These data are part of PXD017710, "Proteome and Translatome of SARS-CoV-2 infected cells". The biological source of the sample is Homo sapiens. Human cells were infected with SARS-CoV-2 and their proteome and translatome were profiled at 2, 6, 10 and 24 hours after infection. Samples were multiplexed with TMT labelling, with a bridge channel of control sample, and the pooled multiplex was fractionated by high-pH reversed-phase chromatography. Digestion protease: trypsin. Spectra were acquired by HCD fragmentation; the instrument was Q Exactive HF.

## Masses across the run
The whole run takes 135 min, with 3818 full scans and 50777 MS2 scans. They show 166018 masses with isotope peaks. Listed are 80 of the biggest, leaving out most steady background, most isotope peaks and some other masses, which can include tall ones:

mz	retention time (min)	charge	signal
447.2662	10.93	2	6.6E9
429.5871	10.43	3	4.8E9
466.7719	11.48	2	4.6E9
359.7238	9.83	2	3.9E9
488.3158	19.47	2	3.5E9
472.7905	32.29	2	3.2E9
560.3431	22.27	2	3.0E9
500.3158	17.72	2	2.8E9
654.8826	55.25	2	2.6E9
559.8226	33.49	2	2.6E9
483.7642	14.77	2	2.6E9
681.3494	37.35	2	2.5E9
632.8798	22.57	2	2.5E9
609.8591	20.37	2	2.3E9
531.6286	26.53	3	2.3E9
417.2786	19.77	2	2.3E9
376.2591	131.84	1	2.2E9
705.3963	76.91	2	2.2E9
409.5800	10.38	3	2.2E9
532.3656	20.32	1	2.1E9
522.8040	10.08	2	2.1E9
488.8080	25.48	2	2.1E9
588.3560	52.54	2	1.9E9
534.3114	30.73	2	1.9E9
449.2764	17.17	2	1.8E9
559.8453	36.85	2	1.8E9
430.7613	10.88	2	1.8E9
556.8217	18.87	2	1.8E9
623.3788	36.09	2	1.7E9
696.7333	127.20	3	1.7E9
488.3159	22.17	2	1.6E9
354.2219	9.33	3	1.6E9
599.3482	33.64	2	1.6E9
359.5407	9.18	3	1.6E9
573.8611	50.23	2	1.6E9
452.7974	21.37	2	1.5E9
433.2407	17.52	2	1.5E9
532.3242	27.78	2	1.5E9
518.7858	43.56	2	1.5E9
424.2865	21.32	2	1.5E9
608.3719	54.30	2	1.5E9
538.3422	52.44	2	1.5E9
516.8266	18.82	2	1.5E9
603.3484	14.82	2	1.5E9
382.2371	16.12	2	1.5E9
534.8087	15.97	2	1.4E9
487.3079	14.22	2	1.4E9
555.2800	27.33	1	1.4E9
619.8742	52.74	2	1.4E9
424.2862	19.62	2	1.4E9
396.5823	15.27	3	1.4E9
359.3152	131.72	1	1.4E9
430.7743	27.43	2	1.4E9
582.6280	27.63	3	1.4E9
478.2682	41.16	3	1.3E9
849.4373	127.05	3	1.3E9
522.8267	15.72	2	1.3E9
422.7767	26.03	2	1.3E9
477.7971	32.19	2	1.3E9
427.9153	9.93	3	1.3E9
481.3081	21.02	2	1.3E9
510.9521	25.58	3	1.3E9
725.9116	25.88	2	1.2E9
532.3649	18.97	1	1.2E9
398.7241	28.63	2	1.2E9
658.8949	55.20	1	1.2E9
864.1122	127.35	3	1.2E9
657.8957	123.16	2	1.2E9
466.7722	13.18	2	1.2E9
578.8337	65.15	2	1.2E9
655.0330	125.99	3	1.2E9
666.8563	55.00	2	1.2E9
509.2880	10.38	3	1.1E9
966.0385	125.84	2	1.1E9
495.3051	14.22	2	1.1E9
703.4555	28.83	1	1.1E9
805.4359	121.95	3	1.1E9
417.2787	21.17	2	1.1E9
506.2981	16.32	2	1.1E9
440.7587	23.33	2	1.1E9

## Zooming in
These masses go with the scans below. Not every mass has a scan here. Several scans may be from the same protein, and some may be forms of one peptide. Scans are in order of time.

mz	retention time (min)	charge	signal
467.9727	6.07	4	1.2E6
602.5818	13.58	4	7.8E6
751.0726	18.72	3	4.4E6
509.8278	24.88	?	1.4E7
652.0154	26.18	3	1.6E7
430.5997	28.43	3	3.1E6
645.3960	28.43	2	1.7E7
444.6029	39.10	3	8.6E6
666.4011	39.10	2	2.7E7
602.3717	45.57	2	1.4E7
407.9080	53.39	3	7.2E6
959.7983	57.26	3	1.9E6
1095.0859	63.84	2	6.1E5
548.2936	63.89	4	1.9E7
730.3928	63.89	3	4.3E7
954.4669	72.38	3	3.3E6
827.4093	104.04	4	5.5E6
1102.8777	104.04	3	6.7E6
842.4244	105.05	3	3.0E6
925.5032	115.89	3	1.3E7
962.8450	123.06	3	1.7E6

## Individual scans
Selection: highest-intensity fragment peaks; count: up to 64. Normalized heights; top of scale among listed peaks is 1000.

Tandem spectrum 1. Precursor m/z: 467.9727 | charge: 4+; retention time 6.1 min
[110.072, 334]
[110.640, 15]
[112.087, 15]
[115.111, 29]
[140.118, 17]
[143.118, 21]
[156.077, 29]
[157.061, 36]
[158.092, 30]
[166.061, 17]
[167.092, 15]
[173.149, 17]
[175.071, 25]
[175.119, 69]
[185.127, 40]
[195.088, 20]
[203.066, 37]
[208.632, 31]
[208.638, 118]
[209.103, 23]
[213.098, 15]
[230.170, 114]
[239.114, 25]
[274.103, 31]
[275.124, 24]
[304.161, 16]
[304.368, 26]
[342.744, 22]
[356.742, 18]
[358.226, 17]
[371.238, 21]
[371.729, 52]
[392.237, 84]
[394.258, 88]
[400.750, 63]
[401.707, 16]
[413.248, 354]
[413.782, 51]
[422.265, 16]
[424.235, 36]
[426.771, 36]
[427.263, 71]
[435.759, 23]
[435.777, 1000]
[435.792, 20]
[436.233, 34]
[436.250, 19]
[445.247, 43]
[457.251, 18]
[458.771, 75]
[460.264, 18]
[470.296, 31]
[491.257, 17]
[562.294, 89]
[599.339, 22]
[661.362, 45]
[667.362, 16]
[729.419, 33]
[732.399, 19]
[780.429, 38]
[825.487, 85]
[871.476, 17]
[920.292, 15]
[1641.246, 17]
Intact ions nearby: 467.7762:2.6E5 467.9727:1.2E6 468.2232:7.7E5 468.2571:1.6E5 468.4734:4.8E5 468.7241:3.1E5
Putative peptide: unidentified

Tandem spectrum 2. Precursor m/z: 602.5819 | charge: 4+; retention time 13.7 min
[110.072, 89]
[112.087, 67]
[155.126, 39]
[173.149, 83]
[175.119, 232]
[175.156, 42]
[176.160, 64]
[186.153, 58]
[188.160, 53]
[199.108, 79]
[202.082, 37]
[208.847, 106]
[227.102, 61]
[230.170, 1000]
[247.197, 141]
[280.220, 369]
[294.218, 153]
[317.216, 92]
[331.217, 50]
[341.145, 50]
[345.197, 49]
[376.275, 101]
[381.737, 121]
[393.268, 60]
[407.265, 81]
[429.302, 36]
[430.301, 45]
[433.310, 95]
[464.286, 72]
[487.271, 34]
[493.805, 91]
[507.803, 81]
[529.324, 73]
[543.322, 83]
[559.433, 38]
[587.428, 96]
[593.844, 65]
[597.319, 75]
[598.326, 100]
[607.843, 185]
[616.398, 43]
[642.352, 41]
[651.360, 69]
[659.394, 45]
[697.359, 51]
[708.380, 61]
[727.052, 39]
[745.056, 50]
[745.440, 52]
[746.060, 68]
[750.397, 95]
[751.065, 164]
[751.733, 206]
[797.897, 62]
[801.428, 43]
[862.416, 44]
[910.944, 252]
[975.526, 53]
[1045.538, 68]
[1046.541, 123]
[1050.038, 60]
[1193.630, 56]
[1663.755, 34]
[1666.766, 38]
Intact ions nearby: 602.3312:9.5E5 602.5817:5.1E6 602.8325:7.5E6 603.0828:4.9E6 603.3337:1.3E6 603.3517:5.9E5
Putative peptide: [+229.1629]-K[+229.1629]PENSAESNTEETK[+229.1629]R - high
From: Protein SAAL1 (SAAL1, Q96ER3)
Peaks accounted for:
[110.072, 89] <none>
[112.087, 67] <immonium R-NH3>
[155.126, 39] <none>
[173.149, 83] <none>
[175.119, 232] <y1+>
[175.156, 42] <none>
[176.160, 64] <none>
[186.153, 58] <none>
[188.160, 53] <none>
[199.108, 79] <none>
[202.082, 37] <none>
[208.847, 106] <none>
[227.102, 61] <none>
[230.170, 1000] <cleaved tag>
[247.197, 141] <none>
[280.220, 369] <none>
[294.218, 153] <b1++>
[317.216, 92] <y3++>
[331.217, 50] <none>
[341.145, 50] <int. PEN>
[345.197, 49] <none>
[376.275, 101] <none>
[381.737, 121] <y4++>
[393.268, 60] <none>
[407.265, 81] <b3++>
[429.302, 36] <none>
[430.301, 45] <none>
[433.310, 95] <none>
[464.286, 72] <b4++>
[487.271, 34] <none>
[493.805, 91] <none>
[507.803, 81] <b5++>
[529.324, 73] <none>
[543.322, 83] <b6++>
[559.433, 38] <a1+>
[587.428, 96] <b1+>
[593.844, 65] <none>
[597.319, 75] <y8++>
[598.326, 100] <parent-NH3++++>
[607.843, 185] <b7++>
[616.398, 43] <y3-NH3+>
[642.352, 41] <b8-H2O++>
[651.360, 69] <b8++>
[659.394, 45] <none>
[697.359, 51] <y10++>
[708.380, 61] <b9++>
[727.052, 39] <none>
[745.056, 50] <none>
[745.440, 52] <y4-NH3+>
[746.060, 68] <none>
[750.397, 95] <b10-NH3++>
[751.065, 164] <none>
[751.733, 206] <none>
[797.897, 62] <y12++>
[801.428, 43] <none>
[862.416, 44] <y13++>
[910.944, 252] <y14++>
[975.526, 53] <y6-NH3+>
[1045.538, 68] <none>
[1046.541, 123] <none>
[1050.038, 60] <none>
[1193.630, 56] <y8+>
[1663.755, 34] <none>
[1666.766, 38] <none>

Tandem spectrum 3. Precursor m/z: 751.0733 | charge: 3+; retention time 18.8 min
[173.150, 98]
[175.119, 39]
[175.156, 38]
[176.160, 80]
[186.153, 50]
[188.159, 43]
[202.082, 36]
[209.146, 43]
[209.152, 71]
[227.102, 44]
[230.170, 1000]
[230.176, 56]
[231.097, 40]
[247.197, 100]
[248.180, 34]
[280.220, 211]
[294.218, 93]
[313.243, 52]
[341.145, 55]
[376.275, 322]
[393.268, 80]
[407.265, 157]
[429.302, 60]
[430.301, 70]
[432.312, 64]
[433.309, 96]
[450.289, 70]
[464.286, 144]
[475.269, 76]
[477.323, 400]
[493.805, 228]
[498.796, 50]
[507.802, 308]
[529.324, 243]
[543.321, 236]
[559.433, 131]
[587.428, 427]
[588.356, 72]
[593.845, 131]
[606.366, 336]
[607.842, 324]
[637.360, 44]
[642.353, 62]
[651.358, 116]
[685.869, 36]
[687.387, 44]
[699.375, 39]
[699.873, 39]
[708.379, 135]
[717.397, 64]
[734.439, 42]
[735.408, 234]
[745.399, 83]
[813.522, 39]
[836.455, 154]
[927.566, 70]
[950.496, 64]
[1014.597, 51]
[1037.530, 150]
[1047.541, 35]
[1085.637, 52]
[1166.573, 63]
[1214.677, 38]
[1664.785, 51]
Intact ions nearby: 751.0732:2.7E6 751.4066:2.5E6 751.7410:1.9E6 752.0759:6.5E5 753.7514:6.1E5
Compared with scan 2, the neutral mass is about 156.10 Da lighter. Shared peaks include scan 2's b1++, b3++, b4++, b5++, b6++, b7++, b8++ and b9++. Shifted by that mass: that scan's y8+ to 1037.53 (y7+ here).
Putative peptide: [+229.1629]-K[+229.1629]PENSAESNTEETK[+229.1629] - high
From: Protein SAAL1 (SAAL1, Q96ER3)
Peaks accounted for:
[173.150, 98] <none>
[175.119, 39] <none>
[175.156, 38] <none>
[176.160, 80] <none>
[186.153, 50] <none>
[188.159, 43] <none>
[202.082, 36] <int. NS>
[209.146, 43] <none>
[209.152, 71] <none>
[227.102, 44] <int. PE>
[230.170, 1000] <cleaved tag>
[230.176, 56] <none>
[231.097, 40] <int. TE>
[247.197, 100] <none>
[248.180, 34] <none>
[280.220, 211] <none>
[294.218, 93] <b1++>
[313.243, 52] <none>
[341.145, 55] <int. PEN>
[376.275, 322] <y1+>
[393.268, 80] <none>
[407.265, 157] <b3++>
[429.302, 60] <none>
[430.301, 70] <none>
[432.312, 64] <none>
[433.309, 96] <none>
[450.289, 70] <none>
[464.286, 144] <b4++>
[475.269, 76] <none>
[477.323, 400] <y2+>
[493.805, 228] <none>
[498.796, 50] <b5-H2O++>
[507.802, 308] <b5++>
[529.324, 243] <none>
[543.321, 236] <b6++>
[559.433, 131] <a1+>
[587.428, 427] <b1+>
[588.356, 72] <y3-H2O+>
[593.845, 131] <none>
[606.366, 336] <y3+>
[607.842, 324] <b7++>
[637.360, 44] <none>
[642.353, 62] <b8-H2O++>
[651.358, 116] <b8++>
[685.869, 36] <none>
[687.387, 44] <none>
[699.375, 39] <b9-H2O++>
[699.873, 39] <b9-NH3++>
[708.379, 135] <b9++>
[717.397, 64] <y4-H2O+>
[734.439, 42] <none>
[735.408, 234] <y4+>
[745.399, 83] <parent-NH3+++>
[813.522, 39] <b3+>
[836.455, 154] <y5+>
[927.566, 70] <b4+>
[950.496, 64] <y6+>
[1014.597, 51] <b5+>
[1037.530, 150] <y7+>
[1047.541, 35] <none>
[1085.637, 52] <b6+>
[1166.573, 63] <y8+>
[1214.677, 38] <b7+>
[1664.785, 51] <y13+>

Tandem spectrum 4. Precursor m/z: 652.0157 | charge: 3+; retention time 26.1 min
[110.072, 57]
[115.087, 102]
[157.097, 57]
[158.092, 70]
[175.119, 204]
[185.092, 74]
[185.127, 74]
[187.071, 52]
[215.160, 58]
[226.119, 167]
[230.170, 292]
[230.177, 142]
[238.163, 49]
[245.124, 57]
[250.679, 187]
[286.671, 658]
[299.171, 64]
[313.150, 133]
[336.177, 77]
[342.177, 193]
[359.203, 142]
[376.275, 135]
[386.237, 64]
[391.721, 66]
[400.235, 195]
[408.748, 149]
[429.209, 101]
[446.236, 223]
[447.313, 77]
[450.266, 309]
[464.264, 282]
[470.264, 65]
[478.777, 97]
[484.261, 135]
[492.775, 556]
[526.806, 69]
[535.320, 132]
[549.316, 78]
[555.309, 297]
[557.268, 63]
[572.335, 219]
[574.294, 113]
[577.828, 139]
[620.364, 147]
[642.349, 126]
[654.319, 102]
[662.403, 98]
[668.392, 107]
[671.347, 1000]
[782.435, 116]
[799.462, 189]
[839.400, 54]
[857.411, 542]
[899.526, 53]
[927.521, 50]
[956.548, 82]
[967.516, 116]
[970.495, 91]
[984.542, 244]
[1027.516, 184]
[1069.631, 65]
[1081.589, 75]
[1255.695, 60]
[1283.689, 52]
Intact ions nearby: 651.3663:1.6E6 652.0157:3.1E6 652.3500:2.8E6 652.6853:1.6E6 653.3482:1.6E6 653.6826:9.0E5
Putative peptide: [+229.1629]-RADLNQGIGEPQSPSR - high
From: EF-hand domain-containing protein D2 (EFHD2, Q96C19)
Peaks accounted for:
[110.072, 57] <none>
[115.087, 102] <none>
[157.097, 57] <int. SP-CO>
[158.092, 70] <y1-NH3+>
[175.119, 204] <y1+>
[185.092, 74] <int. SP>
[185.127, 74] <none>
[187.071, 52] <int. AD>
[215.160, 58] <none>
[226.119, 167] <int. PQ>
[230.170, 292] <cleaved tag>
[230.177, 142] <none>
[238.163, 49] <none>
[245.124, 57] <y2-NH3+>
[250.679, 187] <none>
[286.671, 658] <b3++>
[299.171, 64] <int. QGI>
[313.150, 133] <int. PQS>
[336.177, 77] <y6++>
[342.177, 193] <y3-NH3+>
[359.203, 142] <y3+>
[376.275, 135] <none>
[386.237, 64] <none>
[391.721, 66] <b5-NH3++>
[400.235, 195] <b5++>
[408.748, 149] <none>
[429.209, 101] <y8++>
[446.236, 223] <y4+>
[447.313, 77] <none>
[450.266, 309] <none>
[464.264, 282] <b6++>
[470.264, 65] <none>
[478.777, 97] <none>
[484.261, 135] <b7-NH3++>
[492.775, 556] <b7++>
[526.806, 69] <none>
[535.320, 132] <none>
[549.316, 78] <b8++>
[555.309, 297] <b3-NH3+>
[557.268, 63] <y5-NH3+>
[572.335, 219] <b3+>
[574.294, 113] <y5+>
[577.828, 139] <b9++>
[620.364, 147] <none>
[642.349, 126] <b10++>
[654.319, 102] <y6-NH3+>
[662.403, 98] <none>
[668.392, 107] <b4-NH3+>
[671.347, 1000] <y6+>
[782.435, 116] <b5-NH3+>
[799.462, 189] <b5+>
[839.400, 54] <y8-H2O+>
[857.411, 542] <y8+>
[899.526, 53] <a6+>
[927.521, 50] <b6+>
[956.548, 82] <a7+>
[967.516, 116] <b7-NH3+>
[970.495, 91] <y9+>
[984.542, 244] <b7+>
[1027.516, 184] <y10+>
[1069.631, 65] <none>
[1081.589, 75] <none>
[1255.695, 60] <a10+>
[1283.689, 52] <b10+>

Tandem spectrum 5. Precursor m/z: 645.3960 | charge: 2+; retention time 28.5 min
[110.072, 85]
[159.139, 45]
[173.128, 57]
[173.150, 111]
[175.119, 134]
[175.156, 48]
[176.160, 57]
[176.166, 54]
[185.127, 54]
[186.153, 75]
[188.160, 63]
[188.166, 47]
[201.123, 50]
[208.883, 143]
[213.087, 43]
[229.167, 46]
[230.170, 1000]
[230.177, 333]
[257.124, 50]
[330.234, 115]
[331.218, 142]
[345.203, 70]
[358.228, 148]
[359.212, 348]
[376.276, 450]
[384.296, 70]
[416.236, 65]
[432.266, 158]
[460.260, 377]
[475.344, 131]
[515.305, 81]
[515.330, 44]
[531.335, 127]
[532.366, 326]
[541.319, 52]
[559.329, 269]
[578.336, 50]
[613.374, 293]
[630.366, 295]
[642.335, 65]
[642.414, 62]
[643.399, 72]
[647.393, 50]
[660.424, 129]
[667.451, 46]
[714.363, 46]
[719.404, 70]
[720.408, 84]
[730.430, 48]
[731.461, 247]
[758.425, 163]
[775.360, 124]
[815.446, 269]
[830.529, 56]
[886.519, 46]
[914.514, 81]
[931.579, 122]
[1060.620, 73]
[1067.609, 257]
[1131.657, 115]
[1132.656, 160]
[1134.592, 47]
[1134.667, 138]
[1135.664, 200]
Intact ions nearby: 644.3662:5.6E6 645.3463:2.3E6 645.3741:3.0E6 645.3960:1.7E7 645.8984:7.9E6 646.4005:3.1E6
Putative peptide: [+229.1629]-ETVAQGVK[+229.1629] - high
From: Protein SAAL1 (SAAL1, Q96ER3)
Peaks accounted for:
[110.072, 85] <none>
[159.139, 45] <none>
[173.128, 57] <int. TV-CO>
[173.150, 111] <none>
[175.119, 134] <none>
[175.156, 48] <none>
[176.160, 57] <none>
[176.166, 54] <none>
[185.127, 54] <none>
[186.153, 75] <none>
[188.160, 63] <none>
[188.166, 47] <none>
[201.123, 50] <int. TV>
[208.883, 143] <none>
[213.087, 43] <none>
[229.167, 46] <none>
[230.170, 1000] <cleaved tag>
[230.177, 333] <none>
[257.124, 50] <int. AQG>
[330.234, 115] <none>
[331.218, 142] <a1+>
[345.203, 70] <none>
[358.228, 148] <none>
[359.212, 348] <b1+>
[376.276, 450] <y1+>
[384.296, 70] <none>
[416.236, 65] <none>
[432.266, 158] <a2+>
[460.260, 377] <b2+>
[475.344, 131] <y2+>
[515.305, 81] <none>
[515.330, 44] <none>
[531.335, 127] <a3+>
[532.366, 326] <y3+>
[541.319, 52] <b3-H2O+>
[559.329, 269] <b3+>
[578.336, 50] <none>
[613.374, 293] <none>
[630.366, 295] <b4+>
[642.335, 65] <none>
[642.414, 62] <y4-H2O+>
[643.399, 72] <y4-NH3+>
[647.393, 50] <none>
[660.424, 129] <y4+>
[667.451, 46] <none>
[714.363, 46] <none>
[719.404, 70] <none>
[720.408, 84] <none>
[730.430, 48] <a5+>
[731.461, 247] <y5+>
[758.425, 163] <b5+>
[775.360, 124] <none>
[815.446, 269] <b6+>
[830.529, 56] <y6+>
[886.519, 46] <a7+>
[914.514, 81] <b7+>
[931.579, 122] <y7+>
[1060.620, 73] <none>
[1067.609, 257] <none>
[1131.657, 115] <none>
[1132.656, 160] <none>
[1134.592, 47] <none>
[1134.667, 138] <none>
[1135.664, 200] <none>

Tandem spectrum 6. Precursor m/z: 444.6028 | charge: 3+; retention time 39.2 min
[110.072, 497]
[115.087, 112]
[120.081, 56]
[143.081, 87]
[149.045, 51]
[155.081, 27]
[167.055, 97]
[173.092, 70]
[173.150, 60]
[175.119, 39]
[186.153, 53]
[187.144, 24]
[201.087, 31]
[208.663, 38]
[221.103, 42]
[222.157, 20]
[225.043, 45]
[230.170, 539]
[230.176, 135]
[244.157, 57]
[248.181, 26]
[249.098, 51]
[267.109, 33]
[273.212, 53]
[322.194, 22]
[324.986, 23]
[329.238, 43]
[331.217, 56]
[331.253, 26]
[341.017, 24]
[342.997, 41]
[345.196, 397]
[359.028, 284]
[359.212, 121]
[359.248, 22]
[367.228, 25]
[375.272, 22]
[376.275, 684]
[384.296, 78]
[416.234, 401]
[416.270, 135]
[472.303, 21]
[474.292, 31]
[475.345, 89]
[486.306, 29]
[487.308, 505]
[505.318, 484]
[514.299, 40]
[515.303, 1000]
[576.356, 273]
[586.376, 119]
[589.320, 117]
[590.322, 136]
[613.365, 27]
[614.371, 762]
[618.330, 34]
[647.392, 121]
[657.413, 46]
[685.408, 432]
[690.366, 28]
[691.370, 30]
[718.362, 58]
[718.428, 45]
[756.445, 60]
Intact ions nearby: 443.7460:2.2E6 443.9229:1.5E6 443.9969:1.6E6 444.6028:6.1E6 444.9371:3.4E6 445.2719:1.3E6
Putative peptide: [+229.1629]-EGVVAAAEK[+229.1629] - high
From: Alpha-synuclein (SNCA, P37840) (or a close relative)
Peaks accounted for:
[110.072, 497] <none>
[115.087, 112] <int. AA-CO>
[120.081, 56] <none>
[143.081, 87] <int. AA>
[149.045, 51] <none>
[155.081, 27] <none>
[167.055, 97] <none>
[173.092, 70] <int. AE-CO>
[173.150, 60] <none>
[175.119, 39] <none>
[186.153, 53] <none>
[187.144, 24] <none>
[201.087, 31] <int. AE>
[208.663, 38] <none>
[221.103, 42] <none>
[222.157, 20] <none>
[225.043, 45] <none>
[230.170, 539] <cleaved tag>
[230.176, 135] <none>
[244.157, 57] <y2-H2O++>
[248.181, 26] <none>
[249.098, 51] <none>
[267.109, 33] <none>
[273.212, 53] <none>
[322.194, 22] <none>
[324.986, 23] <none>
[329.238, 43] <none>
[331.217, 56] <a1+>
[331.253, 26] <none>
[341.017, 24] <none>
[342.997, 41] <none>
[345.196, 397] <none>
[359.028, 284] <none>
[359.212, 121] <b1+>
[359.248, 22] <y1-NH3+>
[367.228, 25] <none>
[375.272, 22] <none>
[376.275, 684] <y1+>
[384.296, 78] <none>
[416.234, 401] <b2+>
[416.270, 135] <none>
[472.303, 21] <none>
[474.292, 31] <none>
[475.345, 89] <none>
[486.306, 29] <none>
[487.308, 505] <a3+>
[505.318, 484] <y2+>
[514.299, 40] <none>
[515.303, 1000] <b3+>
[576.356, 273] <y3+>
[586.376, 119] <a4+>
[589.320, 117] <none>
[590.322, 136] <none>
[613.365, 27] <none>
[614.371, 762] <b4+>
[618.330, 34] <none>
[647.392, 121] <y4+>
[657.413, 46] <a5+>
[685.408, 432] <b5+>
[690.366, 28] <none>
[691.370, 30] <none>
[718.362, 58] <none>
[718.428, 45] <y5+>
[756.445, 60] <b6+>

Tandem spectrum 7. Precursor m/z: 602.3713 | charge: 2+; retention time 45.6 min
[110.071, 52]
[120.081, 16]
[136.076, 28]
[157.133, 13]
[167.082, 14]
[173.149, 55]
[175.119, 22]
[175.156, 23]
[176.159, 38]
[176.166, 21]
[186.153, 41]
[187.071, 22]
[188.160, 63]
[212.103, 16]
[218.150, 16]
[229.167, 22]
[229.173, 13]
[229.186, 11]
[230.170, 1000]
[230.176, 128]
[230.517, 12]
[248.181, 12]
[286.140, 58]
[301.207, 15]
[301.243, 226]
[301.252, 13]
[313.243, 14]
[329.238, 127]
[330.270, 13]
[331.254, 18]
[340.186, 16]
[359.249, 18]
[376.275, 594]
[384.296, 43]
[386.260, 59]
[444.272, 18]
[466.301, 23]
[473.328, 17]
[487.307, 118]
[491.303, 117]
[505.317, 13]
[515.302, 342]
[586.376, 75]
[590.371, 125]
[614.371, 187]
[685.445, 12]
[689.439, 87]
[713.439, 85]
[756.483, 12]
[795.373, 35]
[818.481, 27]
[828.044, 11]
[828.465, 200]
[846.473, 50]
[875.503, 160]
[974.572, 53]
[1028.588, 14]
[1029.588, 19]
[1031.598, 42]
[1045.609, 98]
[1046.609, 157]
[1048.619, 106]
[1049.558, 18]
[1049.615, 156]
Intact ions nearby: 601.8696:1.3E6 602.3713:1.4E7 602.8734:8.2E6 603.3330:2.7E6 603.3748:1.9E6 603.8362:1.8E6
Putative peptide: [+229.1629]-VGEVVDK[+229.1629] - high
From: Protein SAAL1 (SAAL1, Q96ER3)
Peaks accounted for:
[110.071, 52] <none>
[120.081, 16] <none>
[136.076, 28] <none>
[157.133, 13] <none>
[167.082, 14] <none>
[173.149, 55] <none>
[175.119, 22] <none>
[175.156, 23] <none>
[176.159, 38] <none>
[176.166, 21] <none>
[186.153, 41] <none>
[187.071, 22] <int. GE>
[188.160, 63] <none>
[212.103, 16] <none>
[218.150, 16] <none>
[229.167, 22] <none>
[229.173, 13] <none>
[229.186, 11] <none>
[230.170, 1000] <cleaved tag>
[230.176, 128] <none>
[230.517, 12] <none>
[248.181, 12] <none>
[286.140, 58] <int. GEV>
[301.207, 15] <none>
[301.243, 226] <a1+>
[301.252, 13] <none>
[313.243, 14] <none>
[329.238, 127] <b1+>
[330.270, 13] <none>
[331.254, 18] <none>
[340.186, 16] <none>
[359.249, 18] <y1-NH3+>
[376.275, 594] <y1+>
[384.296, 43] <none>
[386.260, 59] <b2+>
[444.272, 18] <none>
[466.301, 23] <none>
[473.328, 17] <none>
[487.307, 118] <a3+>
[491.303, 117] <y2+>
[505.317, 13] <none>
[515.302, 342] <b3+>
[586.376, 75] <a4+>
[590.371, 125] <y3+>
[614.371, 187] <b4+>
[685.445, 12] <a5+>
[689.439, 87] <y4+>
[713.439, 85] <b5+>
[756.483, 12] <none>
[795.373, 35] <none>
[818.481, 27] <y5+>
[828.044, 11] <none>
[828.465, 200] <b6+>
[846.473, 50] <none>
[875.503, 160] <y6+>
[974.572, 53] <none>
[1028.588, 14] <none>
[1029.588, 19] <none>
[1031.598, 42] <none>
[1045.609, 98] <none>
[1046.609, 157] <none>
[1048.619, 106] <none>
[1049.558, 18] <none>
[1049.615, 156] <none>

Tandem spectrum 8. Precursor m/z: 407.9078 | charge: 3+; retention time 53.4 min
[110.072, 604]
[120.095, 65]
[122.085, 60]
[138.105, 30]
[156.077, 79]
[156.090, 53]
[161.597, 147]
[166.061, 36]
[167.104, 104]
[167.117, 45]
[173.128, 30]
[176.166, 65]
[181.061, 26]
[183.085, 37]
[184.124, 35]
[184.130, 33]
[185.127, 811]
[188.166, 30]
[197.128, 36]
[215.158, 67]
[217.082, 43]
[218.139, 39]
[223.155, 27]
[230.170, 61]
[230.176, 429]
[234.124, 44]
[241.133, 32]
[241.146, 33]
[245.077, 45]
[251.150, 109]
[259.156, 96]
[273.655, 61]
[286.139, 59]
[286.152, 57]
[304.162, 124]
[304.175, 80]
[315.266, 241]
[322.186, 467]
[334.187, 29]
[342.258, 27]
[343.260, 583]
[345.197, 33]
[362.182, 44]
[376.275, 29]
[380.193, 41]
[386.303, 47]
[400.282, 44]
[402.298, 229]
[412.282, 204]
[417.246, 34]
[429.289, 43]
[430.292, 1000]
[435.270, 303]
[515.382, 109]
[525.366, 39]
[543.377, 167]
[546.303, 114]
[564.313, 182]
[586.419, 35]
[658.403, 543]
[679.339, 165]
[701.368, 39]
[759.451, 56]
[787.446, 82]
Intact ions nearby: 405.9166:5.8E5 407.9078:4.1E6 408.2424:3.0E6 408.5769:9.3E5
Putative peptide: [+229.1629]-LSLDELFR - low; else [+229.1629]-LSLEDLFR - very low
The peaks leave doubt about the order of one residue pair.
Peaks accounted for (best match):
[110.072, 604] <none>
[120.095, 65] <none>
[122.085, 60] <none>
[138.105, 30] <none>
[156.077, 79] <none>
[156.090, 53] <none>
[161.597, 147] <y2++>
[166.061, 36] <none>
[167.104, 104] <none>
[167.117, 45] <none>
[173.128, 30] <none>
[176.166, 65] <none>
[181.061, 26] <none>
[183.085, 37] <none>
[184.124, 35] <none>
[184.130, 33] <none>
[185.127, 811] <none>
[188.166, 30] <none>
[197.128, 36] <none>
[215.158, 67] <none>
[217.082, 43] <int. DE-CO>
[218.139, 39] <y3++>
[223.155, 27] <none>
[230.170, 61] <cleaved tag>
[230.176, 429] <none>
[234.124, 44] <none>
[241.133, 32] <none>
[241.146, 33] <none>
[245.077, 45] <int. DE>
[251.150, 109] <none>
[259.156, 96] <none>
[273.655, 61] <y4-H2O++>
[286.139, 59] <none>
[286.152, 57] <none>
[304.162, 124] <none>
[304.175, 80] <y2-H2O+>
[315.266, 241] <none>
[322.186, 467] <y2+>
[334.187, 29] <none>
[342.258, 27] <none>
[343.260, 583] <none>
[345.197, 33] <none>
[362.182, 44] <none>
[376.275, 29] <none>
[380.193, 41] <none>
[386.303, 47] <none>
[400.282, 44] <none>
[402.298, 229] <a2+>
[412.282, 204] <b2-H2O+>
[417.246, 34] <none>
[429.289, 43] <none>
[430.292, 1000] <b2+>
[435.270, 303] <y3+>
[515.382, 109] <a3+>
[525.366, 39] <b3-H2O+>
[543.377, 167] <b3+>
[546.303, 114] <y4-H2O+>
[564.313, 182] <y4+>
[586.419, 35] <none>
[658.403, 543] <b4+>
[679.339, 165] <y5+>
[701.368, 39] <none>
[759.451, 56] <none>
[787.446, 82] <b5+>

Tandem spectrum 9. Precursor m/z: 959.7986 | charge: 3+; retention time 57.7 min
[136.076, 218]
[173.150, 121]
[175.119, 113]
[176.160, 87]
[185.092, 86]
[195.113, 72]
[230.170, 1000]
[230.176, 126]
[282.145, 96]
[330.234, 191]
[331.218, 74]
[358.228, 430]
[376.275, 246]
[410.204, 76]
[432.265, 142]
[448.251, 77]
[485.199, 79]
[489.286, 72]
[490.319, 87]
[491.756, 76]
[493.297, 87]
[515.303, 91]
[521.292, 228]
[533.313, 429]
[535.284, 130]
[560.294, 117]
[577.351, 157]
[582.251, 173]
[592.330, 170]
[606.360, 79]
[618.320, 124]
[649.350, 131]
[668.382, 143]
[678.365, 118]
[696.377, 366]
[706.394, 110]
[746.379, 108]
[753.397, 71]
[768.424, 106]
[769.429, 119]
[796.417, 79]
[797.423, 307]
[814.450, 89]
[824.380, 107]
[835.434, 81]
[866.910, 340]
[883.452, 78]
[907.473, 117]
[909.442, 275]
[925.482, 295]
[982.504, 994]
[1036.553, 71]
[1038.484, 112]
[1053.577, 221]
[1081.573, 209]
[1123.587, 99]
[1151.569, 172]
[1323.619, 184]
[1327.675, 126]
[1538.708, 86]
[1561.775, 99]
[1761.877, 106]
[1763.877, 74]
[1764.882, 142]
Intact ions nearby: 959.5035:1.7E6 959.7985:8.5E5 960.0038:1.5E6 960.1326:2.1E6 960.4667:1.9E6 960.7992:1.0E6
Putative peptide: [+229.1629]-TTTYTQGVPPSQGDLEYQM[+15.9949]STTAR - fairly high
From: Junction plakoglobin (JUP, P14923)
Peaks accounted for:
[136.076, 218] <immonium Y>
[173.150, 121] <none>
[175.119, 113] <y1+>
[176.160, 87] <none>
[185.092, 86] <none>
[195.113, 72] <none>
[230.170, 1000] <cleaved tag>
[230.176, 126] <none>
[282.145, 96] <int. PPS>
[330.234, 191] <none>
[331.218, 74] <b1+>
[358.228, 430] <none>
[376.275, 246] <none>
[410.204, 76] <int. PPSQ>
[432.265, 142] <b2+>
[448.251, 77] <y4+>
[485.199, 79] <int. PSQGD>
[489.286, 72] <none>
[490.319, 87] <none>
[491.756, 76] <none>
[493.297, 87] <none>
[515.303, 91] <b3-H2O+>
[521.292, 228] <none>
[533.313, 429] <b3+>
[535.284, 130] <y5+>
[560.294, 117] <none>
[577.351, 157] <none>
[582.251, 173] <int. PPSQGD>
[592.330, 170] <none>
[606.360, 79] <none>
[618.320, 124] <y6-CH4SO+>
[649.350, 131] <none>
[668.382, 143] <a4+>
[678.365, 118] <b4-H2O+>
[696.377, 366] <b4+>
[706.394, 110] <none>
[746.379, 108] <y7-CH4SO+>
[753.397, 71] <none>
[768.424, 106] <none>
[769.429, 119] <a5+>
[796.417, 79] <none>
[797.423, 307] <b5+>
[814.450, 89] <none>
[824.380, 107] <none>
[835.434, 81] <none>
[866.910, 340] <none>
[883.452, 78] <none>
[907.473, 117] <b6-H2O+>
[909.442, 275] <y8-CH4SO+>
[925.482, 295] <b6+>
[982.504, 994] <b7+>
[1036.553, 71] <none>
[1038.484, 112] <y9-CH4SO+>
[1053.577, 221] <a8+>
[1081.573, 209] <b8+>
[1123.587, 99] <none>
[1151.569, 172] <y10-CH4SO+>
[1323.619, 184] <y12-CH4SO+>
[1327.675, 126] <none>
[1538.708, 86] <y14-CH4SO+>
[1561.775, 99] <none>
[1761.877, 106] <none>
[1763.877, 74] <none>
[1764.882, 142] <none>

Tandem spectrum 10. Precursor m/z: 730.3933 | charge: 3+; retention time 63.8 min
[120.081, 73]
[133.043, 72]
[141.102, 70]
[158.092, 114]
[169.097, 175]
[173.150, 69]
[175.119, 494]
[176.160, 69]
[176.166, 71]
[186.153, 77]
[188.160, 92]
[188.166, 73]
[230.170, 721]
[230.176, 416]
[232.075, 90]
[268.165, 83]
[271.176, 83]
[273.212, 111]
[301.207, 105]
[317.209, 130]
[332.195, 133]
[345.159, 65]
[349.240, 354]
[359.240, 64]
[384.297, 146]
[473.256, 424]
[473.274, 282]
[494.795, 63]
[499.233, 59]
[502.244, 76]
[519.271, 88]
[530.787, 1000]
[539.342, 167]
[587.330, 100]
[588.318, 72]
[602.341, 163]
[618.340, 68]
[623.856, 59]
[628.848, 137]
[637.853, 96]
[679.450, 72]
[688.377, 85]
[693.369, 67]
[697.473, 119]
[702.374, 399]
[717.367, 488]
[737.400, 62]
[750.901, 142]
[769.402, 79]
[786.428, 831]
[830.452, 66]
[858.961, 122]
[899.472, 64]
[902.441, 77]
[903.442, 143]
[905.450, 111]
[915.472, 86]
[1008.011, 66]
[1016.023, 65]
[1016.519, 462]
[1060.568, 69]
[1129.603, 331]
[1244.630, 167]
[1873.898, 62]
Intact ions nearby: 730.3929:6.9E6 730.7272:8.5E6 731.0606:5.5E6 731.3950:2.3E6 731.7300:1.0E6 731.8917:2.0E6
Putative peptide: [+229.1629]-AGDK[+229.1629]DDITEPAVC[+57.0215]ALR - high
From: Junction plakoglobin (JUP, P14923)
Peaks accounted for:
[120.081, 73] <none>
[133.043, 72] <immonium C(cam)>
[141.102, 70] <int. PA-CO>
[158.092, 114] <y1-NH3+>
[169.097, 175] <int. PA>
[173.150, 69] <none>
[175.119, 494] <y1+>
[176.160, 69] <none>
[176.166, 71] <none>
[186.153, 77] <none>
[188.160, 92] <none>
[188.166, 73] <none>
[230.170, 721] <cleaved tag>
[230.176, 416] <none>
[232.075, 90] <int. C[+57.0215]A>
[268.165, 83] <int. PAV>
[271.176, 83] <y2-NH3+>
[273.212, 111] <a1+>
[301.207, 105] <b1+>
[317.209, 130] <none>
[332.195, 133] <none>
[345.159, 65] <int. C[+57.0215]AL>
[349.240, 354] <none>
[359.240, 64] <y3+>
[384.297, 146] <none>
[473.256, 424] <b3+>
[473.274, 282] <b5++>
[494.795, 63] <none>
[499.233, 59] <int. PAVC[+57.0215]A>
[502.244, 76] <y4-NH3+>
[519.271, 88] <y4+>
[530.787, 1000] <b6++>
[539.342, 167] <none>
[587.330, 100] <b7++>
[588.318, 72] <int. DK[+229.1629]D>
[602.341, 163] <none>
[618.340, 68] <y5+>
[623.856, 59] <none>
[628.848, 137] <b8-H2O++>
[637.853, 96] <b8++>
[679.450, 72] <none>
[688.377, 85] <none>
[693.369, 67] <b9-H2O++>
[697.473, 119] <none>
[702.374, 399] <b9++>
[717.367, 488] <none>
[737.400, 62] <none>
[750.901, 142] <b10++>
[769.402, 79] <y7-NH3+>
[786.428, 831] <y7+>
[830.452, 66] <none>
[858.961, 122] <y13++>
[899.472, 64] <none>
[902.441, 77] <none>
[903.442, 143] <none>
[905.450, 111] <none>
[915.472, 86] <y8+>
[1008.011, 66] <none>
[1016.023, 65] <none>
[1016.519, 462] <y9+>
[1060.568, 69] <b6+>
[1129.603, 331] <y10+>
[1244.630, 167] <y11+>
[1873.898, 62] <none>

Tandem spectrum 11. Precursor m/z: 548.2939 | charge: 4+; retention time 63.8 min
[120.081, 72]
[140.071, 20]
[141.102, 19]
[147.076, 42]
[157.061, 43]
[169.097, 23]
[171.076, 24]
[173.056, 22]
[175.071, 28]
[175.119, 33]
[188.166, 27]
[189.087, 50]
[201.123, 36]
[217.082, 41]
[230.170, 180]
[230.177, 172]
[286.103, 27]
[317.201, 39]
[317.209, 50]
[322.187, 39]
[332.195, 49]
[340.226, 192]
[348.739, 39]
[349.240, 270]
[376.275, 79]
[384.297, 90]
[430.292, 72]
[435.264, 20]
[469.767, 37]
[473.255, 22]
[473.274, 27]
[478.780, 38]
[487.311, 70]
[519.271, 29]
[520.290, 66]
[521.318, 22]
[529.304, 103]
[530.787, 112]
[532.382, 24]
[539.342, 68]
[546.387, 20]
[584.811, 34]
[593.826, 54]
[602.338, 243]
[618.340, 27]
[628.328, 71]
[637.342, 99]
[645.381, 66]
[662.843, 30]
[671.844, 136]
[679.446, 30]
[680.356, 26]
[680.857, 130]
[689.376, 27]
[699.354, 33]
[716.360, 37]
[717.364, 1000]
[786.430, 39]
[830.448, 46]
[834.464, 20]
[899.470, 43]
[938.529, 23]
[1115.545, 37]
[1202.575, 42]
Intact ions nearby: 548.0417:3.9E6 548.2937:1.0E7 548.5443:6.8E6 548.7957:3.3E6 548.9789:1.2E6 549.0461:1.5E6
Putative peptide: [+229.1629]-AGDK[+229.1629]DDITEPAVC[+57.0215]ALR isolated at M+1 - fairly high
From: Junction plakoglobin (JUP, P14923)
Peaks accounted for:
[120.081, 72] <none>
[140.071, 20] <none>
[141.102, 19] <none>
[147.076, 42] <none>
[157.061, 43] <none>
[169.097, 23] <none>
[171.076, 24] <none>
[173.056, 22] <none>
[175.071, 28] <none>
[175.119, 33] <y1+>
[188.166, 27] <none>
[189.087, 50] <none>
[201.123, 36] <none>
[217.082, 41] <none>
[230.170, 180] <cleaved tag>
[230.177, 172] <none>
[286.103, 27] <none>
[317.201, 39] <none>
[317.209, 50] <none>
[322.187, 39] <none>
[332.195, 49] <none>
[340.226, 192] <none>
[348.739, 39] <none>
[349.240, 270] <none>
[376.275, 79] <none>
[384.297, 90] <none>
[430.292, 72] <none>
[435.264, 20] <none>
[469.767, 37] <none>
[473.255, 22] <b3+>
[473.274, 27] <b5++>
[478.780, 38] <none>
[487.311, 70] <none>
[519.271, 29] <y4+>
[520.290, 66] <none>
[521.318, 22] <none>
[529.304, 103] <none>
[530.787, 112] <b6++>
[532.382, 24] <none>
[539.342, 68] <none>
[546.387, 20] <none>
[584.811, 34] <none>
[593.826, 54] <none>
[602.338, 243] <none>
[618.340, 27] <y5+>
[628.328, 71] <none>
[637.342, 99] <none>
[645.381, 66] <none>
[662.843, 30] <none>
[671.844, 136] <none>
[679.446, 30] <none>
[680.356, 26] <none>
[680.857, 130] <none>
[689.376, 27] <y6+>
[699.354, 33] <none>
[716.360, 37] <none>
[717.364, 1000] <none>
[786.430, 39] <y7+>
[830.448, 46] <none>
[834.464, 20] <none>
[899.470, 43] <none>
[938.529, 23] <none>
[1115.545, 37] <none>
[1202.575, 42] <none>

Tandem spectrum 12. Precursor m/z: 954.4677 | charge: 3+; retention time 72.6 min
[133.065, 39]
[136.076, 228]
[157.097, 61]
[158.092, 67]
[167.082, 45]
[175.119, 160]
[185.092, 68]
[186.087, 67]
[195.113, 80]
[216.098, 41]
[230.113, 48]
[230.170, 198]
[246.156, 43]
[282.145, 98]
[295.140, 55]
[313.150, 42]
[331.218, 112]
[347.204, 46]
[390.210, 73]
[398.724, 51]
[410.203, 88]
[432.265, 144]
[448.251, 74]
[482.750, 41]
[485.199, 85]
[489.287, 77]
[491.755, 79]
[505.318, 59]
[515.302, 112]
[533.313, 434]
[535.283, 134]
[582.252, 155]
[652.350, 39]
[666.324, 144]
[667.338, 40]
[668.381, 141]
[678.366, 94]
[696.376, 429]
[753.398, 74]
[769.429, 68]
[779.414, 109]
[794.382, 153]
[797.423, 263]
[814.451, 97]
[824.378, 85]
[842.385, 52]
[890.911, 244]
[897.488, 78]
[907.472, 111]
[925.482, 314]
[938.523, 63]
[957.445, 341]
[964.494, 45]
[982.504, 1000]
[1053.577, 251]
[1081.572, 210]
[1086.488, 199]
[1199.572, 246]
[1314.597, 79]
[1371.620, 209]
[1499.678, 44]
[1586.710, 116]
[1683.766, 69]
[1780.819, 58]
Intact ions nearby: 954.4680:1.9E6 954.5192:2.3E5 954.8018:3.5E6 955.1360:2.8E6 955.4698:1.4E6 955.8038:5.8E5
Against scan 9, this peptide measures about 15.99 Da lighter. Shared peaks include that scan's b4+, b5+, b6+, b7+, b8+, y1+, y4+ and y5+.
Putative peptide: [+229.1629]-TTTYTQGVPPSQGDLEYQMSTTAR - high
From: Junction plakoglobin (JUP, P14923)
Peaks accounted for:
[133.065, 39] <none>
[136.076, 228] <immonium Y>
[157.097, 61] <int. GV>
[158.092, 67] <y1-NH3+>
[167.082, 45] <int. PS-H2O>
[175.119, 160] <y1+>
[185.092, 68] <int. PS>
[186.087, 67] <int. QG>
[195.113, 80] <int. PP>
[216.098, 41] <int. SQ>
[230.113, 48] <int. TQ>
[230.170, 198] <cleaved tag>
[246.156, 43] <y2+>
[282.145, 98] <int. PPS>
[295.140, 55] <int. PSQ-H2O>
[313.150, 42] <int. PSQ>
[331.218, 112] <b1+>
[347.204, 46] <y3+>
[390.210, 73] <none>
[398.724, 51] <none>
[410.203, 88] <int. PPSQ>
[432.265, 144] <b2+>
[448.251, 74] <y4+>
[482.750, 41] <none>
[485.199, 85] <int. PSQGD>
[489.287, 77] <none>
[491.755, 79] <none>
[505.318, 59] <a3+>
[515.302, 112] <b3-H2O+>
[533.313, 434] <b3+>
[535.283, 134] <y5+>
[582.252, 155] <int. PPSQGD>
[652.350, 39] <none>
[666.324, 144] <y6+>
[667.338, 40] <none>
[668.381, 141] <a4+>
[678.366, 94] <b4-H2O+>
[696.376, 429] <b4+>
[753.398, 74] <none>
[769.429, 68] <a5+>
[779.414, 109] <b5-H2O+>
[794.382, 153] <y7+>
[797.423, 263] <b5+>
[814.451, 97] <none>
[824.378, 85] <none>
[842.385, 52] <y15++>
[890.911, 244] <y16++>
[897.488, 78] <a6+>
[907.472, 111] <b6-H2O+>
[925.482, 314] <b6+>
[938.523, 63] <none>
[957.445, 341] <y8+>
[964.494, 45] <b7-H2O+>
[982.504, 1000] <b7+>
[1053.577, 251] <a8+>
[1081.572, 210] <b8+>
[1086.488, 199] <y9+>
[1199.572, 246] <y10+>
[1314.597, 79] <y11+>
[1371.620, 209] <y12+>
[1499.678, 44] <y13+>
[1586.710, 116] <y14+>
[1683.766, 69] <y15+>
[1780.819, 58] <y16+>

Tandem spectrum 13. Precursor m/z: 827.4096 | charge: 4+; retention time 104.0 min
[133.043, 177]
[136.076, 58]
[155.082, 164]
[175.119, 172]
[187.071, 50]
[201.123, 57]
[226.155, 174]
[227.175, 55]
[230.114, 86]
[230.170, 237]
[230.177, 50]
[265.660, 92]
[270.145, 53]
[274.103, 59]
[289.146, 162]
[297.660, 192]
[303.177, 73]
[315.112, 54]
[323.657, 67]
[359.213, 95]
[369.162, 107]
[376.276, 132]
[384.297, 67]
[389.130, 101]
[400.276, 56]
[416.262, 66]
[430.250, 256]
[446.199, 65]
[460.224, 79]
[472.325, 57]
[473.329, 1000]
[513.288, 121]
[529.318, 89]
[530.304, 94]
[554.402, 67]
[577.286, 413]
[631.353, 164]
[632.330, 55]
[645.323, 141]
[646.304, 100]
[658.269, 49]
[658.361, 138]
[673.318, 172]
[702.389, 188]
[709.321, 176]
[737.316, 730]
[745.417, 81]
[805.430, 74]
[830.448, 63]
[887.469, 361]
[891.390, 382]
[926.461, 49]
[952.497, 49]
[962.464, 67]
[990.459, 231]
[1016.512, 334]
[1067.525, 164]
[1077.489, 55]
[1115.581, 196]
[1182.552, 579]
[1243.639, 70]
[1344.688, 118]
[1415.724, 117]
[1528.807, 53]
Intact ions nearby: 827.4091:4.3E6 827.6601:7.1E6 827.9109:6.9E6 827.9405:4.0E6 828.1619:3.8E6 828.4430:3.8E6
Putative peptide: [+229.1629]-EAM[+15.9949]C[+57.0215]PGVSGEDSSLLLATQVEGQATNLQR - high
From: Junction plakoglobin (JUP, P14923)
Peaks accounted for:
[133.043, 177] <immonium C(cam)>
[136.076, 58] <none>
[155.082, 164] <int. PG>
[175.119, 172] <y1+>
[187.071, 50] <int. GE>
[201.123, 57] <int. SL>
[226.155, 174] <none>
[227.175, 55] <int. LL>
[230.114, 86] <int. TQ>
[230.170, 237] <cleaved tag>
[230.177, 50] <none>
[265.660, 92] <none>
[270.145, 53] <none>
[274.103, 59] <int. SGE>
[289.146, 162] <none>
[297.660, 192] <none>
[303.177, 73] <y2+>
[315.112, 54] <int. C[+57.0215]PG>
[323.657, 67] <none>
[359.213, 95] <b1+>
[369.162, 107] <none>
[376.276, 132] <none>
[384.297, 67] <none>
[389.130, 101] <int. SGED>
[400.276, 56] <none>
[416.262, 66] <y3+>
[430.250, 256] <b2+>
[446.199, 65] <none>
[460.224, 79] <none>
[472.325, 57] <none>
[473.329, 1000] <none>
[513.288, 121] <b3-CH4SO+>
[529.318, 89] <none>
[530.304, 94] <y4+>
[554.402, 67] <none>
[577.286, 413] <b3+>
[631.353, 164] <y5+>
[632.330, 55] <none>
[645.323, 141] <none>
[646.304, 100] <none>
[658.269, 49] <none>
[658.361, 138] <none>
[673.318, 172] <b4-CH4SO+>
[702.389, 188] <y6+>
[709.321, 176] <a4+>
[737.316, 730] <b4+>
[745.417, 81] <none>
[805.430, 74] <none>
[830.448, 63] <y7+>
[887.469, 361] <y8+>
[891.390, 382] <b6+>
[926.461, 49] <b7-CH4SO+>
[952.497, 49] <none>
[962.464, 67] <a7+>
[990.459, 231] <b7+>
[1016.512, 334] <y9+>
[1067.525, 164] <none>
[1077.489, 55] <b8+>
[1115.581, 196] <y10+>
[1182.552, 579] <none>
[1243.639, 70] <y11+>
[1344.688, 118] <y12+>
[1415.724, 117] <y13+>
[1528.807, 53] <y14+>

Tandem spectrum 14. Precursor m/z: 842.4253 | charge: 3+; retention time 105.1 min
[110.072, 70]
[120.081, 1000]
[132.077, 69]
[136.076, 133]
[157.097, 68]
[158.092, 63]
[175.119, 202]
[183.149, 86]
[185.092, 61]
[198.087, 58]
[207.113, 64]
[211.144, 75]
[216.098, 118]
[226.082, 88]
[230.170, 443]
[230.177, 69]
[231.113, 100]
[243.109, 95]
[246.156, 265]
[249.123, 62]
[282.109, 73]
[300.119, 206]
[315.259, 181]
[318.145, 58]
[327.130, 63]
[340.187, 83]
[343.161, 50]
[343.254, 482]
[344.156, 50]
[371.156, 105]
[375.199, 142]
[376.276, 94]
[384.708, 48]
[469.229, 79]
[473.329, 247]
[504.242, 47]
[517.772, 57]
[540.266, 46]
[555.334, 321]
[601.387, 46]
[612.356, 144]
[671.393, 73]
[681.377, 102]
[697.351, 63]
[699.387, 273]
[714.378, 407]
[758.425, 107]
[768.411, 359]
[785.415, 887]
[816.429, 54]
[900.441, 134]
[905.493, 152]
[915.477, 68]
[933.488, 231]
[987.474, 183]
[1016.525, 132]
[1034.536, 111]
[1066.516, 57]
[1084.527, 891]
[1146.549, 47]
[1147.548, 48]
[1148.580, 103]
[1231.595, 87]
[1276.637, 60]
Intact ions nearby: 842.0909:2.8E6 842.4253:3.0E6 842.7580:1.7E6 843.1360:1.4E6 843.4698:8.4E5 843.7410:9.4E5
Putative peptide: unidentified

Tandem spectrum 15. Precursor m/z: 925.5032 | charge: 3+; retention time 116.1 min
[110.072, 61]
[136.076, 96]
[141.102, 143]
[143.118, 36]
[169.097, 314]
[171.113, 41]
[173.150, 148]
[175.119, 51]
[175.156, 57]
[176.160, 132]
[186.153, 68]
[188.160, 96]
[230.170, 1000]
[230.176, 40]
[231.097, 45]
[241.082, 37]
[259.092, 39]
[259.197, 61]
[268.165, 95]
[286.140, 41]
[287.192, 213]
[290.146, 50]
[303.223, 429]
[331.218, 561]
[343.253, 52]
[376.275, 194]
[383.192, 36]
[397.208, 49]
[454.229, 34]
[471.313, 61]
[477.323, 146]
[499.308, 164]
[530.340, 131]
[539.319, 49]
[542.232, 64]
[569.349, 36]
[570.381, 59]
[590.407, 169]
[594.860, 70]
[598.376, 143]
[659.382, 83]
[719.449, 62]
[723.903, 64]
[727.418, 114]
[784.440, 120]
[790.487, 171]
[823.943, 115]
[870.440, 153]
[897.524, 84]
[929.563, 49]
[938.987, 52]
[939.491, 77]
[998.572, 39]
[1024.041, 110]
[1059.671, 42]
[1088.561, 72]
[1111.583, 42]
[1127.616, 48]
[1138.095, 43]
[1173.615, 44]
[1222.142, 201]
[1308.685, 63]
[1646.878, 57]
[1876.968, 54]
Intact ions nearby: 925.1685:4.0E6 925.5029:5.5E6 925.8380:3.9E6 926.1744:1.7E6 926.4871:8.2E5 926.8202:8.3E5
Putative peptide: no confident match
Part of the spectrum fits: [+229.1629]-TPAVEGLTEAEEEELRAELTK[+229.1629] (3+, m/z 925.17): 376.28 [y1+], 477.32 [y2+], 499.31 [b3+], 590.41 [y3+], 598.38 [b4+], 719.45 [y4+], 727.42 [b5+], 784.44 [b6+], 790.49 [y5+], 897.52 [b7+], 998.57 [b8+], 1059.67 [y7+], 1127.62 [b9+], 1646.88 [y12+], 1876.97 [y14+]

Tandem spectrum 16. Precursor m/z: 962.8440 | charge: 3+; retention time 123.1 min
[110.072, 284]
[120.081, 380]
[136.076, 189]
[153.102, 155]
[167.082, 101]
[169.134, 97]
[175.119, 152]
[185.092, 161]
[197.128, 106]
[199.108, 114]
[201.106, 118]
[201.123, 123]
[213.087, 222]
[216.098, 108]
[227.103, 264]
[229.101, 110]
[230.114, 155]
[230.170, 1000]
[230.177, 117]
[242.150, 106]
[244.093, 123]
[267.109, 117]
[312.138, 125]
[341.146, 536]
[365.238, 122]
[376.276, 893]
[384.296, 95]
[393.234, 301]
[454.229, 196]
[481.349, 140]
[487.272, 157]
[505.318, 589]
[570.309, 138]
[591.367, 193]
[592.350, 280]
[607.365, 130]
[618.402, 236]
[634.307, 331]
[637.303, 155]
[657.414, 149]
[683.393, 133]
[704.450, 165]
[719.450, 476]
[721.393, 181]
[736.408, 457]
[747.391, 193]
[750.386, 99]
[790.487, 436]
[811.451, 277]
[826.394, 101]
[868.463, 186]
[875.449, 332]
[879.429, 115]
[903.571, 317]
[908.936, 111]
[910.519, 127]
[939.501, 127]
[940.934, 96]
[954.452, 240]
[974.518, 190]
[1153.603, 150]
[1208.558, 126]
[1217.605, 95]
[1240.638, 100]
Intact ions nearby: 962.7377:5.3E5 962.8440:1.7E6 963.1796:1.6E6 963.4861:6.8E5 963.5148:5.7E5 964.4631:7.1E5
Putative peptide: [+229.1629]-EQM[+15.9949]IQVQDSPEPDQLLATLEK[+229.1629] - high
From: Serine/threonine-protein phosphatase 6 regulatory subunit 1 (PPP6R1, Q9UPN7)
Peaks accounted for:
[110.072, 284] <none>
[120.081, 380] <none>
[136.076, 189] <none>
[153.102, 155] <none>
[167.082, 101] <none>
[169.134, 97] <none>
[175.119, 152] <none>
[185.092, 161] <none>
[197.128, 106] <none>
[199.108, 114] <none>
[201.106, 118] <none>
[201.123, 123] <none>
[213.087, 222] <none>
[216.098, 108] <none>
[227.103, 264] <none>
[229.101, 110] <none>
[230.114, 155] <none>
[230.170, 1000] <cleaved tag>
[230.177, 117] <none>
[242.150, 106] <none>
[244.093, 123] <none>
[267.109, 117] <none>
[312.138, 125] <none>
[341.146, 536] <int. PDQ>
[365.238, 122] <none>
[376.276, 893] <y1+>
[384.296, 95] <none>
[393.234, 301] <none>
[454.229, 196] <int. PDQL>
[481.349, 140] <none>
[487.272, 157] <b2+>
[505.318, 589] <y2+>
[570.309, 138] <b3-CH4SO+>
[591.367, 193] <none>
[592.350, 280] <none>
[607.365, 130] <none>
[618.402, 236] <y3+>
[634.307, 331] <b3+>
[637.303, 155] <none>
[657.414, 149] <none>
[683.393, 133] <b4-CH4SO+>
[704.450, 165] <none>
[719.450, 476] <y4+>
[721.393, 181] <none>
[736.408, 457] <none>
[747.391, 193] <b4+>
[750.386, 99] <none>
[790.487, 436] <y5+>
[811.451, 277] <b5-CH4SO+>
[826.394, 101] <none>
[868.463, 186] <none>
[875.449, 332] <b5+>
[879.429, 115] <none>
[903.571, 317] <y6+>
[908.936, 111] <none>
[910.519, 127] <b6-CH4SO+>
[939.501, 127] <none>
[940.934, 96] <none>
[954.452, 240] <none>
[974.518, 190] <b6+>
[1153.603, 150] <b8-CH4SO+>
[1208.558, 126] <none>
[1217.605, 95] <b8+>
[1240.638, 100] <b9-CH4SO+>

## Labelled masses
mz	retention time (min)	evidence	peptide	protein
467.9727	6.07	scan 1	unknown	-
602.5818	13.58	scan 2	[+229.1629]-K[+229.1629]PENSAESNTEETK[+229.1629]R	SAAL1
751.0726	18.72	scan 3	[+229.1629]-K[+229.1629]PENSAESNTEETK[+229.1629]	SAAL1
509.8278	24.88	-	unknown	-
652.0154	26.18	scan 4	[+229.1629]-RADLNQGIGEPQSPSR	EFHD2
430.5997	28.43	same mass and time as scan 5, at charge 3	[+229.1629]-ETVAQGVK[+229.1629]	SAAL1
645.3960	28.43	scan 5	[+229.1629]-ETVAQGVK[+229.1629]	SAAL1
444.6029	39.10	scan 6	[+229.1629]-EGVVAAAEK[+229.1629]	SNCA (or a close relative)
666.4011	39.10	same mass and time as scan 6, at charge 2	[+229.1629]-EGVVAAAEK[+229.1629]	SNCA (or a close relative)
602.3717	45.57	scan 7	[+229.1629]-VGEVVDK[+229.1629]	SAAL1
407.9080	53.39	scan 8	[+229.1629]-LSLDELFR (uncertain)	-
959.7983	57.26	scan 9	[+229.1629]-TTTYTQGVPPSQGDLEYQM[+15.9949]STTAR	JUP
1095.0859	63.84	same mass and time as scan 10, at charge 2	[+229.1629]-AGDK[+229.1629]DDITEPAVC[+57.0215]ALR	JUP
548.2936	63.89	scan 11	[+229.1629]-AGDK[+229.1629]DDITEPAVC[+57.0215]ALR isolated at M+1	JUP
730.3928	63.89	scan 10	[+229.1629]-AGDK[+229.1629]DDITEPAVC[+57.0215]ALR	JUP
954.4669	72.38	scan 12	[+229.1629]-TTTYTQGVPPSQGDLEYQMSTTAR	JUP
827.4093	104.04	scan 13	[+229.1629]-EAM[+15.9949]C[+57.0215]PGVSGEDSSLLLATQVEGQATNLQR	JUP
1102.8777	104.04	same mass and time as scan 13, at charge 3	[+229.1629]-EAM[+15.9949]C[+57.0215]PGVSGEDSSLLLATQVEGQATNLQR	JUP
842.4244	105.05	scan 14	unknown	-
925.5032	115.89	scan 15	unknown	-
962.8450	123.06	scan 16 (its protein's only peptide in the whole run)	[+229.1629]-EQM[+15.9949]IQVQDSPEPDQLLATLEK[+229.1629]	PPP6R1 (rests on one peptide)

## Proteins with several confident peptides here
- Scans 2, 3, 5 and 7: 4 peptides of Protein SAAL1 (SAAL1, Q96ER3). These scans cover residues 203-209, 369-383 and 414-421 of its 474 residues.
- Scans 9, 10, 11, 12 and 13: 3 peptides of Junction plakoglobin (JUP, P14923). These scans cover residues 58-81, 87-115 and 445-460 of its 745 residues.